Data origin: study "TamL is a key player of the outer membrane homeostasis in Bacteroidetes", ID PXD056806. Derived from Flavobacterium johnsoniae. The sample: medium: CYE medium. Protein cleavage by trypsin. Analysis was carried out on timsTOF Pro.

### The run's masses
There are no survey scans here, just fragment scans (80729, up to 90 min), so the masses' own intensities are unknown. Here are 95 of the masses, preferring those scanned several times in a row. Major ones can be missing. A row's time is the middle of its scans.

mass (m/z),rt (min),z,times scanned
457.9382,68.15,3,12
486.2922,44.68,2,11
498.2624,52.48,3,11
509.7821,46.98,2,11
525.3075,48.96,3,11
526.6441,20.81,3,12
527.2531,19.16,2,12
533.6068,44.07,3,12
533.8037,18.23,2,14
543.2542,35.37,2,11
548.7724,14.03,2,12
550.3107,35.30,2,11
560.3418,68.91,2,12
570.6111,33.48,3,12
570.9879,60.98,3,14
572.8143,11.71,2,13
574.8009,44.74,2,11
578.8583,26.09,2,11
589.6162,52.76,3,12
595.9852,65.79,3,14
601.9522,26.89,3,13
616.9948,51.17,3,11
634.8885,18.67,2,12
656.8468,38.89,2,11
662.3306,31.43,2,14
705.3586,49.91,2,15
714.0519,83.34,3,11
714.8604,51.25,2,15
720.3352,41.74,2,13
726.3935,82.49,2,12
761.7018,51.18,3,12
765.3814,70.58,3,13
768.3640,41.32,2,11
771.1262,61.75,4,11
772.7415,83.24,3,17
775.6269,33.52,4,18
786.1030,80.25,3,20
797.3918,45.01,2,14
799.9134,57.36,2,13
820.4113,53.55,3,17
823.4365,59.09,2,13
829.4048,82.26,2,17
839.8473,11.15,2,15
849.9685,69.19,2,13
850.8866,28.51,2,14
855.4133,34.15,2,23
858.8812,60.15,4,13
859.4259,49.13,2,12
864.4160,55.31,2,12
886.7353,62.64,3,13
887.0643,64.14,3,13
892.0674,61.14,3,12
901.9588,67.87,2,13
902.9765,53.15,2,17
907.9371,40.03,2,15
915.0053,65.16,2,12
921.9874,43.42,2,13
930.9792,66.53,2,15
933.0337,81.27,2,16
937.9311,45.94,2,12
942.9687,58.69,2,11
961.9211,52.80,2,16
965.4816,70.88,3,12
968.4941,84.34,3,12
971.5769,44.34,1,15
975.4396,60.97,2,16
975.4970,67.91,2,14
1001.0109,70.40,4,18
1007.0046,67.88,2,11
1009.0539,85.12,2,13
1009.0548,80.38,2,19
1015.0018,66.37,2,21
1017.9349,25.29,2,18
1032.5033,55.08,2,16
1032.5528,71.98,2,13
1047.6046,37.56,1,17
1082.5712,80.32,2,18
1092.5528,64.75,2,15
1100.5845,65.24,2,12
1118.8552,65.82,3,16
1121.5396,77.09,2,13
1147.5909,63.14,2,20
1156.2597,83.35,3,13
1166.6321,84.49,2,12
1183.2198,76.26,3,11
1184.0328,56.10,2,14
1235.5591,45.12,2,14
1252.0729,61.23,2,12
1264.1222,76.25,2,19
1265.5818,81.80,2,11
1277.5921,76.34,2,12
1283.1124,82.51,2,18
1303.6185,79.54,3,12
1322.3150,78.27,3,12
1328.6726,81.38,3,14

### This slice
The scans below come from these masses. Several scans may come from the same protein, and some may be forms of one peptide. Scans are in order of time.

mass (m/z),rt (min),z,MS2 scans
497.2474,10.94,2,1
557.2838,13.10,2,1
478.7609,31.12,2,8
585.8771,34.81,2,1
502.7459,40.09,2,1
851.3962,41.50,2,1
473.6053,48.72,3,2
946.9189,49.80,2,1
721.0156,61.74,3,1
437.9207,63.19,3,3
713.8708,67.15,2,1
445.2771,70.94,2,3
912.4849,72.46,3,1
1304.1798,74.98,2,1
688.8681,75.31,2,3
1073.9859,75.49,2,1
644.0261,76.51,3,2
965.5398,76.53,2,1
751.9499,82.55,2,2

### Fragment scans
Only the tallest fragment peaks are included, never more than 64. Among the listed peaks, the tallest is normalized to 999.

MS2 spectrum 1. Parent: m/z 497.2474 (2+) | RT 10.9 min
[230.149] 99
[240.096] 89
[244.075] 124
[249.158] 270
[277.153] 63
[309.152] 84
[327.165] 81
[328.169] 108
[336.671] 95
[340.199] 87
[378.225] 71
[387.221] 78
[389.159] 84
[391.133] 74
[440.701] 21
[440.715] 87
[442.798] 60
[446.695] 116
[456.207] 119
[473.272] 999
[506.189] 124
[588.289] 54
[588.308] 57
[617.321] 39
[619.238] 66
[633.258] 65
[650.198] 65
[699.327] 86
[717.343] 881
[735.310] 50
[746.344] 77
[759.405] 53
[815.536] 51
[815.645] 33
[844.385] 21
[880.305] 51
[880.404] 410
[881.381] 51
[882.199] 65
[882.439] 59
First choice: IYEDPQTK (confidence 99%)
Protein: ABC-type Fe3+/spermidine/putrescine transport systems, ATPase components (SAMN05444388_103240, A0A1M7DJL4)
Marked peaks:
ion	m/z
y2-H2O	230.15
a2	249.16
b2	277.15
internal PQT	327.17
y7^2	440.70
y4	473.27
y5	588.31
y6-H2O	699.33
y6	717.34
b6	746.34
y7	880.40

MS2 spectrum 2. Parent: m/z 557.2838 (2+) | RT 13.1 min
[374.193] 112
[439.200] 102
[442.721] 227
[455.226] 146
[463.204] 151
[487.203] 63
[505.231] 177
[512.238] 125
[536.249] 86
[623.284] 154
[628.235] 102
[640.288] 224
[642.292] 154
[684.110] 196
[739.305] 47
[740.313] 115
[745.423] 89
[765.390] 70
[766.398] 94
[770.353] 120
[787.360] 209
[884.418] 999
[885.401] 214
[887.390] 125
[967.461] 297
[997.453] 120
First choice: TKPFQYSDK (confidence 99%)
Protein: DUF4258 domain-containing protein (SAMN05444388_11075, A0A1M5SPK0)
Marked peaks:
ion	m/z
b6-H2O^2	374.19
internal FQY	439.20
y4	512.24
internal PFQY	536.25
internal PFQYS	623.28
y5	640.29
b6	765.39
y6	787.36
y7	884.42
b8	967.46

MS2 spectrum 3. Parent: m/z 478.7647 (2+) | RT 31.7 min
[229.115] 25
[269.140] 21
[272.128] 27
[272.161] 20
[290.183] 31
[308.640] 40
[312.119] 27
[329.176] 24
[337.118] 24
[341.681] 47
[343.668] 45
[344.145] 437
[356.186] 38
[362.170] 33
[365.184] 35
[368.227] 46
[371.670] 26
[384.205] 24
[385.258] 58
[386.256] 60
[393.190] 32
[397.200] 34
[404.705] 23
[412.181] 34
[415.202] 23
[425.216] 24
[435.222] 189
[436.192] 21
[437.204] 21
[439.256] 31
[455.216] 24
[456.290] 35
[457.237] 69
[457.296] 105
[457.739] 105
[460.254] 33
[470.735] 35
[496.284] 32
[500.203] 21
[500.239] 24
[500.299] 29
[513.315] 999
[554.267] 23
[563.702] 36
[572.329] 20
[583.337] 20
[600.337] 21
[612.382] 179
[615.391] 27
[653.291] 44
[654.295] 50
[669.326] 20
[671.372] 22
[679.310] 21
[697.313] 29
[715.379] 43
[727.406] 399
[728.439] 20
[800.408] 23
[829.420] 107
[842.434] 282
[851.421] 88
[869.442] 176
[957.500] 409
First choice: none found
A peptide near this m/z would explain some peaks: LDDVGAPIR/2 at m/z 478.26, with b3 344.15, y3 385.26, y4 456.29, b5 500.24, y5 513.32, y6 612.38, y7 727.41, y8 842.43

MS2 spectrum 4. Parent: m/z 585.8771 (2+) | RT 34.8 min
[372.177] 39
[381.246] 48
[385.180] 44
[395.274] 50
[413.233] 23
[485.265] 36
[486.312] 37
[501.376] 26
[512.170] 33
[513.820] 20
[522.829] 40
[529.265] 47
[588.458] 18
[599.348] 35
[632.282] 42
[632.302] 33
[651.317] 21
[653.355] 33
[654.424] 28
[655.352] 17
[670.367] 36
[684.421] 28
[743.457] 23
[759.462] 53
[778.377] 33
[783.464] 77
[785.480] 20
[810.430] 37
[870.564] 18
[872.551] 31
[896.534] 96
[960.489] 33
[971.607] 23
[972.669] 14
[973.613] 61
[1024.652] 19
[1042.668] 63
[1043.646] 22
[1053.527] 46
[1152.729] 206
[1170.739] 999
First choice: KAVLEEIIKK (confidence 99%)
Protein: DUF4258 domain-containing protein (SAMN05444388_11075, A0A1M5SPK0)
Marked peaks:
ion	m/z
y8^2	486.31
y4	501.38
b6-NH3	653.36
b6	670.37
y6	759.46
b7	783.46
y7	872.55
b8	896.53
y8	971.61
b9	1024.65
y9	1042.67

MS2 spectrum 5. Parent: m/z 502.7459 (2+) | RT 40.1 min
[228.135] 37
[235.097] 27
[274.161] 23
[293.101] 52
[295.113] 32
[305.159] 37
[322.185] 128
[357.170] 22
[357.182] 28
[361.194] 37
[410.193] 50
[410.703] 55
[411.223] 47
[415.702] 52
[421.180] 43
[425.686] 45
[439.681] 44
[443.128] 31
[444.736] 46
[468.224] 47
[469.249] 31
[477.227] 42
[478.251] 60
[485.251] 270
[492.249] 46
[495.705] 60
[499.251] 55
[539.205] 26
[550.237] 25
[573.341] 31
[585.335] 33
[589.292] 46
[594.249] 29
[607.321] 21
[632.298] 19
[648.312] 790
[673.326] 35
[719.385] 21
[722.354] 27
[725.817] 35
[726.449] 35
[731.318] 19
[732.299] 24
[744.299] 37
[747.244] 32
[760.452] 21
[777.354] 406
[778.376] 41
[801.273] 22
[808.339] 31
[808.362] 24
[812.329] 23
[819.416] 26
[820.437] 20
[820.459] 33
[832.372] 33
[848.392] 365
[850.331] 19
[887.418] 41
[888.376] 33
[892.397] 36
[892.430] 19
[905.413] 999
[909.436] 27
First choice: VGAEYYFR (confidence 90%)
Protein: YaiO beta-barrel domain-containing protein (Fjoh_3923, A5FCY8)
Marked peaks:
ion	m/z
b3	228.14
y2-NH3	305.16
y2	322.19
y3-NH3	468.22
y3	485.25
y4	648.31
y5	777.35
y6	848.39
y7	905.41

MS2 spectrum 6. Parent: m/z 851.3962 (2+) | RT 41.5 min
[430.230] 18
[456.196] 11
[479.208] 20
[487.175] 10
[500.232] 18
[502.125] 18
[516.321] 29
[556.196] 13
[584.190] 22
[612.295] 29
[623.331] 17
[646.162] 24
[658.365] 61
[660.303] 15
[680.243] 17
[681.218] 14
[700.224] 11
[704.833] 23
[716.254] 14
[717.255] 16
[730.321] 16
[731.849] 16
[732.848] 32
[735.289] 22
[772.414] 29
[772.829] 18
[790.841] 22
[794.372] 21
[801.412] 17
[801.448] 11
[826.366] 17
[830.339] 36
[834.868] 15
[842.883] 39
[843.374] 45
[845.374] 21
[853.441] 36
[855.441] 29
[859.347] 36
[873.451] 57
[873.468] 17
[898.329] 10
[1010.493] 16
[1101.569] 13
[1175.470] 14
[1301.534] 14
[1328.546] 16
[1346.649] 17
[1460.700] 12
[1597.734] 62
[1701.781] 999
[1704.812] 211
First choice: NQDNEDITNFHGLGK (confidence 90%)
Protein: NADH-quinone oxidoreductase subunit N (nuoN, A5FKK7)
Marked peaks:
ion	m/z
b5-NH3	584.19
y6	658.37
b6	716.25
y7	772.41
y14^2	794.37
precursor-NH3^2	842.88
y8-H2O	855.44
y8	873.45
y10	1101.57
b11	1328.55
precursor	1701.78

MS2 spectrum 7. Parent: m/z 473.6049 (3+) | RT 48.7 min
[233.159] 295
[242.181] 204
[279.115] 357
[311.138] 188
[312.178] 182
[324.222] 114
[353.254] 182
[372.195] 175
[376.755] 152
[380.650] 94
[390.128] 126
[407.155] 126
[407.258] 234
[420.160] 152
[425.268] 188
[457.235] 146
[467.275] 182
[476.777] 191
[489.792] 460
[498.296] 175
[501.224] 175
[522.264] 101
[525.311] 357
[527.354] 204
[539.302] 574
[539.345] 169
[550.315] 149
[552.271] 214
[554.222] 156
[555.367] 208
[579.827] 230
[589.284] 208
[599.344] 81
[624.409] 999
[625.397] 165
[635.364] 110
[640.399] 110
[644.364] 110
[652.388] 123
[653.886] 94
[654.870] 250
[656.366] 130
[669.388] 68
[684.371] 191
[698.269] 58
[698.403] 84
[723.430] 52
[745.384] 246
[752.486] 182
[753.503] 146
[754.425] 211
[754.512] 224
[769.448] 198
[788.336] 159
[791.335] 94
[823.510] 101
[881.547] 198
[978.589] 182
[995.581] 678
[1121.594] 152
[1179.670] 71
First choice: IFYNEKPILGPK (confidence 99%)
Protein: ABC-type Fe3+/spermidine/putrescine transport systems, ATPase components (SAMN05444388_103240, A0A1M7DJL4)
Marked peaks:
ion	m/z
y7^2	376.76
internal YNE	407.16
y9^2	498.30
y5	527.35
internal FYNE	554.22
y10^2	579.83
y6	624.41
y11-H2O^2	644.36
y8	881.55
y9	995.58
Apparently also in the isolation window: IKDIEVAINLHR/3 at m/z 474.28, with y2 312.18, y4 539.30, y5 652.39, b6 698.40, b7 769.45

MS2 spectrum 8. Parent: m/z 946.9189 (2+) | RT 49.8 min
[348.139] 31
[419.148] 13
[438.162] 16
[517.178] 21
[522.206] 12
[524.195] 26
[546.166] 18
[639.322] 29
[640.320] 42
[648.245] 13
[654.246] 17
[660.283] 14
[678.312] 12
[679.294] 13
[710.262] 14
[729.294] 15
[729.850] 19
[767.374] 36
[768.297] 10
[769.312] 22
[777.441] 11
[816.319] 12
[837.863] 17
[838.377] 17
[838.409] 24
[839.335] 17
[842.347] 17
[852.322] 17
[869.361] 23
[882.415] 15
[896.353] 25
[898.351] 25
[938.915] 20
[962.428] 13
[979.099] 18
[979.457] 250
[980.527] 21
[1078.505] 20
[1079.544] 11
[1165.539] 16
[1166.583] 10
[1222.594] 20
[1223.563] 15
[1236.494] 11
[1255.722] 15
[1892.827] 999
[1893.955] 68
First choice: SMSMSFGSVPDQPETHR (confidence 90%)
Protein: Divalent anion:Na+ symporter, DASS family (SAMN05444388_10385, A0A1M5KI10)
Marked peaks:
ion	m/z
b4-H2O	419.15
y5	639.32
b7-H2O	710.26
y6	767.37
y7	882.42
b9-H2O	896.35
y8-NH3	962.43
y8	979.46
y10	1165.54
y11	1222.59
b12-H2O	1236.49
precursor	1892.83

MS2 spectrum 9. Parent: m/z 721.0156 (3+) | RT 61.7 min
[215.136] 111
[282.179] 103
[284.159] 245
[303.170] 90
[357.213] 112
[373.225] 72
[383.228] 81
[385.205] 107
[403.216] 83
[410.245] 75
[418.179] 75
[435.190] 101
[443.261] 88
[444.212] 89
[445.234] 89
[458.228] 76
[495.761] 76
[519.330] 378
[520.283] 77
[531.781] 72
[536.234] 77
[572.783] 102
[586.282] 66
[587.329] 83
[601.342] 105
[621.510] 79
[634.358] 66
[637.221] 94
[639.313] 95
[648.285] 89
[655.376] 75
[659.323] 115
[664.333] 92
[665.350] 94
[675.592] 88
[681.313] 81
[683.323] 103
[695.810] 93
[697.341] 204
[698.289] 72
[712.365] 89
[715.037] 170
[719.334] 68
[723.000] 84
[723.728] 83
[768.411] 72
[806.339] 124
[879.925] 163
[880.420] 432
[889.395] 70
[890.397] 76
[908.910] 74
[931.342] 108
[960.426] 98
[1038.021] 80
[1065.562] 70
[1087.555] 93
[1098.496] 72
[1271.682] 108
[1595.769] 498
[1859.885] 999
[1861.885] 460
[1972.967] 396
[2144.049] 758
First choice: STLTYGDVDFDQSNVPFKK (confidence 90%)
Protein: DUF4258 domain-containing protein (SAMN05444388_11075, A0A1M5SPK0)
Marked peaks:
ion	m/z
b3-H2O	284.16
internal PFK	373.23
b4-H2O	385.21
b4	403.22
y7^2	410.25
internal YGDV	435.19
y4	519.33
y9^2	531.78
y12^2	712.37
y15^2	879.93
y14	1595.77
y16	1859.89
y17	1972.97

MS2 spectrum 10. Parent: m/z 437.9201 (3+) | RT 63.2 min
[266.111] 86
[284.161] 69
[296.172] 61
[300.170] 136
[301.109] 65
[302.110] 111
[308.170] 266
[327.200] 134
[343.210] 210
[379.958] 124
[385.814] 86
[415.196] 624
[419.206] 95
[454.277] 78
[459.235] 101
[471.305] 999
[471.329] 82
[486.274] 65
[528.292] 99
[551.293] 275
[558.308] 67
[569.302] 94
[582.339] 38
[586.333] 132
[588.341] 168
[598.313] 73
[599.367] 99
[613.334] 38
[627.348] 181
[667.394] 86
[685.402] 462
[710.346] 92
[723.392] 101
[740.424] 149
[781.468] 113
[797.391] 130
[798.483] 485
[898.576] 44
First choice: LWDVLVDPARK (confidence 99%)
Protein: S-adenosylmethionine:tRNA ribosyltransferase-isomerase (queA, A5FMM5)
Marked peaks:
ion	m/z
b2	300.17
y6^2	343.21
b3	415.20
y4-NH3	454.28
y4	471.31
y5-NH3	569.30
y5	586.33
b5	627.35
y6-H2O	667.39
y6	685.40
y7-NH3	781.47
y7	798.48

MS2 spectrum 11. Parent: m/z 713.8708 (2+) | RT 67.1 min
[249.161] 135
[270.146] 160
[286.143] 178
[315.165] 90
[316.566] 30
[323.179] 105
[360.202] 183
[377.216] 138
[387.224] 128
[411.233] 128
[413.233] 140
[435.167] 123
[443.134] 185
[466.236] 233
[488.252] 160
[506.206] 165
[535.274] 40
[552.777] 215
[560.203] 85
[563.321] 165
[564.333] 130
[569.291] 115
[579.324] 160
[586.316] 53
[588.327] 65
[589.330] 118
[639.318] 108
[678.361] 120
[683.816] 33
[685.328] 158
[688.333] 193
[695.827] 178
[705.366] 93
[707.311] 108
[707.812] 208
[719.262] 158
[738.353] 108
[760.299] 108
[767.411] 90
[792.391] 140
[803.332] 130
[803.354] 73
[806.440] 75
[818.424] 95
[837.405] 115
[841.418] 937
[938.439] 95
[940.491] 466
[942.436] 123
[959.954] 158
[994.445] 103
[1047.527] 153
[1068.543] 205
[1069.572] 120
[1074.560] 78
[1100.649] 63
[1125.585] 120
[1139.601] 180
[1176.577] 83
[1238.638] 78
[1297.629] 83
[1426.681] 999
First choice: STVAQVYDFIQR (confidence 99%)
Protein: RagB/SusD domain protein (Fjoh_3801, A5FDB1)
Marked peaks:
ion	m/z
b3-H2O	270.15
y4	563.32
b6-NH3	569.29
b6	586.32
y5	678.36
precursor-NH3^2	705.37
y6	841.42
y7	940.49
b9-NH3	994.45
y8	1068.54
y9	1139.60
y10	1238.64

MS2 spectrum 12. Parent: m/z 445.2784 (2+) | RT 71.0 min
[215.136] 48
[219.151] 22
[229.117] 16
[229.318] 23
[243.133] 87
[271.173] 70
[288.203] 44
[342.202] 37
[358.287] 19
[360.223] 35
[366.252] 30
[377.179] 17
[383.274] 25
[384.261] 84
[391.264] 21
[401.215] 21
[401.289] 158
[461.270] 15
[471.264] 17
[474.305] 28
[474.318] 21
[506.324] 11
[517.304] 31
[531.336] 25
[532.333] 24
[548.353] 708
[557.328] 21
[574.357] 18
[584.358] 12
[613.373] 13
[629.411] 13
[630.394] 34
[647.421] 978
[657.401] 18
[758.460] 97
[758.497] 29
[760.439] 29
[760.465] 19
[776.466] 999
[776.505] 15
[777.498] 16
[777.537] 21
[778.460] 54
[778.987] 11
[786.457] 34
First choice: IEVFLLR (confidence 99%)
Protein: S-adenosylmethionine:tRNA ribosyltransferase-isomerase (queA, A5FMM5)
Marked peaks:
ion	m/z
a2	215.14
internal EV	229.12
b2	243.13
y2-NH3	271.17
y2	288.20
b3	342.20
y3-H2O	383.27
y3-NH3	384.26
y3	401.29
b4-H2O	471.26
y4-NH3	531.34
y4	548.35
y5-NH3	630.39
y5	647.42
y6-H2O	758.46
y6	776.47

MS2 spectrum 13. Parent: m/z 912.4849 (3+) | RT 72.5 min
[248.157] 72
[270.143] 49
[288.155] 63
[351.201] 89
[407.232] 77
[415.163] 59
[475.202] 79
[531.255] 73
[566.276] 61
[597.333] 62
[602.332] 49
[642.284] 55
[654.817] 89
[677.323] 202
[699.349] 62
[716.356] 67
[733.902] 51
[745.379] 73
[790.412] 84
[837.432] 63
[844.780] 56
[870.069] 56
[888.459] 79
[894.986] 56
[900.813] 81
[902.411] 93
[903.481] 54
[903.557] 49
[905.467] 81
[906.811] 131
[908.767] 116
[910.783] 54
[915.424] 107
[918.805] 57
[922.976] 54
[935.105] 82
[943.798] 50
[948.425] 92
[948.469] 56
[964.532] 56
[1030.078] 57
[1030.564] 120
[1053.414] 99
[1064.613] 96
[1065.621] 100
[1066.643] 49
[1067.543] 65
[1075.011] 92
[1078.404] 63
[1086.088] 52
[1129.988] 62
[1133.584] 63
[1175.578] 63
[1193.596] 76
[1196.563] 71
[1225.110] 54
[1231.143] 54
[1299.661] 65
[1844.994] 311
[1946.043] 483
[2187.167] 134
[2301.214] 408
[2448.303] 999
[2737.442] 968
First choice: TSVFNQLTGLNQQVGNYPGITVEKK (confidence 90%)
Protein: Ferrous iron transport protein B (SAMN05444388_108139, A0A1M5RGG4)
Marked peaks:
ion	m/z
b3-H2O	270.14
b3	288.16
b5-H2O	531.26
b6	677.32
b7	790.41
precursor-NH3^3	906.81
b9	948.47
y18-H2O^2	964.53
y19^2	1030.08
y17	1844.99
y18	1946.04
y20	2187.17
y21	2301.21
y22	2448.30

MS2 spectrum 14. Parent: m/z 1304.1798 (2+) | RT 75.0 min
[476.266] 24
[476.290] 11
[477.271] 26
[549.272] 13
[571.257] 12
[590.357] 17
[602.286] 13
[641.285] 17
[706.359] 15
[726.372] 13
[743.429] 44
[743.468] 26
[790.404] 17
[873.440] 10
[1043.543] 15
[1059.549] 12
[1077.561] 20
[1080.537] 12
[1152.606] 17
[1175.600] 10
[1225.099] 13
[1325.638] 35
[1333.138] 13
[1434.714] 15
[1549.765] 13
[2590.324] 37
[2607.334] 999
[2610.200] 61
First choice: TSVFNQLTGLNQQVGNYPGITVEK (confidence 90%)
Protein: Ferrous iron transport protein B (SAMN05444388_108139, A0A1M5RGG4)
Marked peaks:
ion	m/z
y4	476.27
b5	549.27
y7	743.43
b7	790.40
b8-H2O	873.44
b10-H2O	1043.54
y10-H2O	1059.55
y10	1077.56
b11	1175.60
precursor	2607.33

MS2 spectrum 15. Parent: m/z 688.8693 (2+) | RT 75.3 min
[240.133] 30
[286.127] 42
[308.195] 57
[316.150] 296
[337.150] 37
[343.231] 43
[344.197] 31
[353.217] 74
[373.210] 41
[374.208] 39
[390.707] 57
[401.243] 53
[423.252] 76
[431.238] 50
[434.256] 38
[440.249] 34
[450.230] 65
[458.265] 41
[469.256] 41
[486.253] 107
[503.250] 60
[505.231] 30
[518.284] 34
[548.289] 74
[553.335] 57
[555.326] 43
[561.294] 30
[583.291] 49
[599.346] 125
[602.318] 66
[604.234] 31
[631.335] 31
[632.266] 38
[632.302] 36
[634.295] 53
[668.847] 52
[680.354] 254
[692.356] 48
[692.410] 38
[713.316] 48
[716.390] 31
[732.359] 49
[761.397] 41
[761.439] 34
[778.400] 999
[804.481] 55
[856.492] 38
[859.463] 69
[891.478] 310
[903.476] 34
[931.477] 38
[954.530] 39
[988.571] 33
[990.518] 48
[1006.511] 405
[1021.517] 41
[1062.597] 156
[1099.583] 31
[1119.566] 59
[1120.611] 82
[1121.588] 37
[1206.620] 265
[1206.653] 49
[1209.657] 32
First choice: GISLDIPYLEEK (confidence 90%)
Protein: Ferrous iron transport protein B (SAMN05444388_108139, A0A1M5RGG4)
Marked peaks:
ion	m/z
b3-H2O	240.13
internal SLD	316.15
b4-H2O	353.22
internal IPY	374.21
a5	458.27
b5	486.25
internal PYLE	503.25
y4	518.28
b6	599.35
precursor-NH3^2	680.35
y6	778.40
b8	859.46
y7	891.48
b9-H2O	954.53
y8	1006.51
y10	1206.62

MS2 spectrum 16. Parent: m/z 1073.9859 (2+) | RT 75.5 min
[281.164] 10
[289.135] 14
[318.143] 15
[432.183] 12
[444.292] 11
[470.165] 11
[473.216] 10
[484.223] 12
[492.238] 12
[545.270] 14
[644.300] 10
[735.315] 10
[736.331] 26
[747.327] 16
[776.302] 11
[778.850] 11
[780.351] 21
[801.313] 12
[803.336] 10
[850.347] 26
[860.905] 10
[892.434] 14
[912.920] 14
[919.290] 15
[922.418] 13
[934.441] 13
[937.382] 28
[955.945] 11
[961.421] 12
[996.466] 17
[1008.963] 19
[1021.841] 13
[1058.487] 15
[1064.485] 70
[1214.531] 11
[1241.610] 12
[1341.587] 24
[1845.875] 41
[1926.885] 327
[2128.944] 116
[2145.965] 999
First choice: GYPINNFQYLSDDQWMR (confidence 99%)
Protein: RagB/SusD domain protein (Fjoh_3801, A5FDB1)
Marked peaks:
ion	m/z
y2-NH3	289.14
b3	318.14
y3	492.24
b5	545.27
y5	735.32
y6	850.35
b8	934.44
y7	937.38
y10	1341.59
y15	1926.89

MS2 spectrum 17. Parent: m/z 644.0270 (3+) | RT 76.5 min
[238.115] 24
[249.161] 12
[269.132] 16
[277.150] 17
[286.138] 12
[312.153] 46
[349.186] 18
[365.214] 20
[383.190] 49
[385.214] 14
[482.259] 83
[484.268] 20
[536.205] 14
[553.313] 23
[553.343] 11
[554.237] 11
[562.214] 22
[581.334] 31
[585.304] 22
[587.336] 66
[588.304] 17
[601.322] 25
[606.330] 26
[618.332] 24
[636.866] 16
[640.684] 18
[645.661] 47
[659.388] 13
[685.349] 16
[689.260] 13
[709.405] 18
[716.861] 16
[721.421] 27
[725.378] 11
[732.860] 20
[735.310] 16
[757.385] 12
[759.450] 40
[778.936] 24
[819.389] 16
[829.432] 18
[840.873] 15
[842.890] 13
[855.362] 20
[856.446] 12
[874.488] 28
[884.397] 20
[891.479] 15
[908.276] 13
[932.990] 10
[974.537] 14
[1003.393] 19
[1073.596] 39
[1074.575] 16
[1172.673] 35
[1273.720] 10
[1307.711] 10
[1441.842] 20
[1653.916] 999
First choice: LYPDVAVVVTDVENLKR (confidence 99%)
Protein: Ferrous iron transport protein B (SAMN05444388_108139, A0A1M5RGG4)
Marked peaks:
ion	m/z
a2	249.16
b2	277.15
internal DVA	286.14
internal PDVA	383.19
internal PDVAV	482.26
internal PDVAVV	581.33
b5	588.30
y16^3	606.33
y5	659.39
y13^2	721.42
y14^2	778.94
y7-NH3	856.45
y8	974.54
y9	1073.60
y10	1172.67
y13	1441.84
y15	1653.92

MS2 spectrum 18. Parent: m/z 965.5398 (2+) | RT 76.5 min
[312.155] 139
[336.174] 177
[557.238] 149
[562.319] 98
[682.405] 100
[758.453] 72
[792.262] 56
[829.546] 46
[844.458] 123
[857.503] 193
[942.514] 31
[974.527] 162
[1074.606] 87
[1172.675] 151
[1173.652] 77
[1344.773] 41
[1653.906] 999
The same neutral mass as scan 17, at another charge and at about the same time. Shared peaks include scan 17's y8, y10 and y15.
First choice: LYPDVAVVVTDVENLKR (confidence 90%)
Protein: Ferrous iron transport protein B (SAMN05444388_108139, A0A1M5RGG4)
Marked peaks:
ion	m/z
internal PDV	312.16
y6	758.45
y8	974.53
y10	1172.68
y15	1653.91

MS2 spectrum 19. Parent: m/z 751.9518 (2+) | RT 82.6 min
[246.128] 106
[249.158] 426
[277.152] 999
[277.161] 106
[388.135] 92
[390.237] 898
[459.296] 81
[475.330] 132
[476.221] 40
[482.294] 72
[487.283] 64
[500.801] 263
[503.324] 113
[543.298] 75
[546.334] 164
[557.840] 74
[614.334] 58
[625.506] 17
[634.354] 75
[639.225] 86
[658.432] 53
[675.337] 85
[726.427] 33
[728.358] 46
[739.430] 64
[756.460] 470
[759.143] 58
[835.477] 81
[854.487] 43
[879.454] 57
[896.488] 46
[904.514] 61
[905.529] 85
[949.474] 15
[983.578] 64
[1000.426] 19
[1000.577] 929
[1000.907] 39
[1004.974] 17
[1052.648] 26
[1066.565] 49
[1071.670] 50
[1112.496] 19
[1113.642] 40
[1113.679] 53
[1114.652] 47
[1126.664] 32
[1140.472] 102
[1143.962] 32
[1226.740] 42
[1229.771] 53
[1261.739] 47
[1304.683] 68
First choice: LYIIPFPLSALQK (confidence 99%)
Protein: RagB/SusD domain protein (Fjoh_3801, A5FDB1)
Marked peaks:
ion	m/z
a2	249.16
b2	277.15
b3	390.24
y4	459.30
a4	475.33
internal PLSAL	482.29
y9^2	500.80
b4	503.32
y5	546.33
y7-NH3	739.43
y7	756.46
y9	1000.58
y10	1113.68
y11	1226.74

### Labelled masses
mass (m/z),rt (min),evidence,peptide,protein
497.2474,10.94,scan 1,IYEDPQTK,"ABC-type Fe3+/spermidine/putrescine transport systems, ATPase components (A0A1M7DJL4)"
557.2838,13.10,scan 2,TKPFQYSDK,DUF4258 domain-containing protein (A0A1M5SPK0)
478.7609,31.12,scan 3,no label,-
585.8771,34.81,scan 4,KAVLEEIIKK,DUF4258 domain-containing protein (A0A1M5SPK0)
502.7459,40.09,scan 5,VGAEYYFR,YaiO beta-barrel domain-containing protein (A5FCY8)
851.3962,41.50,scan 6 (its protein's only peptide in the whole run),NQDNEDITNFHGLGK,nuoN (rests on one peptide)
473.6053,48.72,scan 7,IFYNEKPILGPK,"ABC-type Fe3+/spermidine/putrescine transport systems, ATPase components (A0A1M7DJL4)"
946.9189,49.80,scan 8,SMSMSFGSVPDQPETHR,"Divalent anion:Na+ symporter, DASS family (A0A1M5KI10)"
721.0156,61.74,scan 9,STLTYGDVDFDQSNVPFKK,DUF4258 domain-containing protein (A0A1M5SPK0)
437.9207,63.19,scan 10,LWDVLVDPARK,queA
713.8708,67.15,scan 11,STVAQVYDFIQR,RagB/SusD domain protein (A5FDB1)
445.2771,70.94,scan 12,IEVFLLR,queA
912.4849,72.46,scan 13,TSVFNQLTGLNQQVGNYPGITVEKK,Ferrous iron transport protein B (A0A1M5RGG4)
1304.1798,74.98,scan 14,TSVFNQLTGLNQQVGNYPGITVEK,Ferrous iron transport protein B (A0A1M5RGG4)
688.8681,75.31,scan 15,GISLDIPYLEEK,Ferrous iron transport protein B (A0A1M5RGG4)
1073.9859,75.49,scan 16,GYPINNFQYLSDDQWMR,RagB/SusD domain protein (A5FDB1)
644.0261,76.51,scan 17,LYPDVAVVVTDVENLKR,Ferrous iron transport protein B (A0A1M5RGG4)
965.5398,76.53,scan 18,LYPDVAVVVTDVENLKR,Ferrous iron transport protein B (A0A1M5RGG4)
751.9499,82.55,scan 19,LYIIPFPLSALQK,RagB/SusD domain protein (A5FDB1)

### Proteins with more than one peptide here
- Scans 1 and 7: 2 peptides of ABC-type Fe3+/spermidine/putrescine transport systems, ATPase components (SAMN05444388_103240, A0A1M7DJL4). These scans cover residues 58-69 and 221-228 of its 316 residues.
- Scans 2, 4 and 9: 3 peptides of DUF4258 domain-containing protein (SAMN05444388_11075, A0A1M5SPK0). These scans cover residues 46-54, 71-89 and 115-124 of its 124 residues.
- Scans 10 and 12: 2 peptides of S-adenosylmethionine:tRNA ribosyltransferase-isomerase (queA, A5FMM5). These scans cover residues 79-85 and 93-103 of its 349 residues.
- Scans 11, 16 and 19: 3 peptides of RagB/SusD domain protein (Fjoh_3801, A5FDB1). These scans cover residues 49-65, 178-189 and 448-460 of its 474 residues.
- Scans 13, 14, 15, 17 and 18: 4 peptides of Ferrous iron transport protein B (SAMN05444388_108139, A0A1M5RGG4). These scans cover residues 19-43, 87-103 and 132-143 of its 699 residues.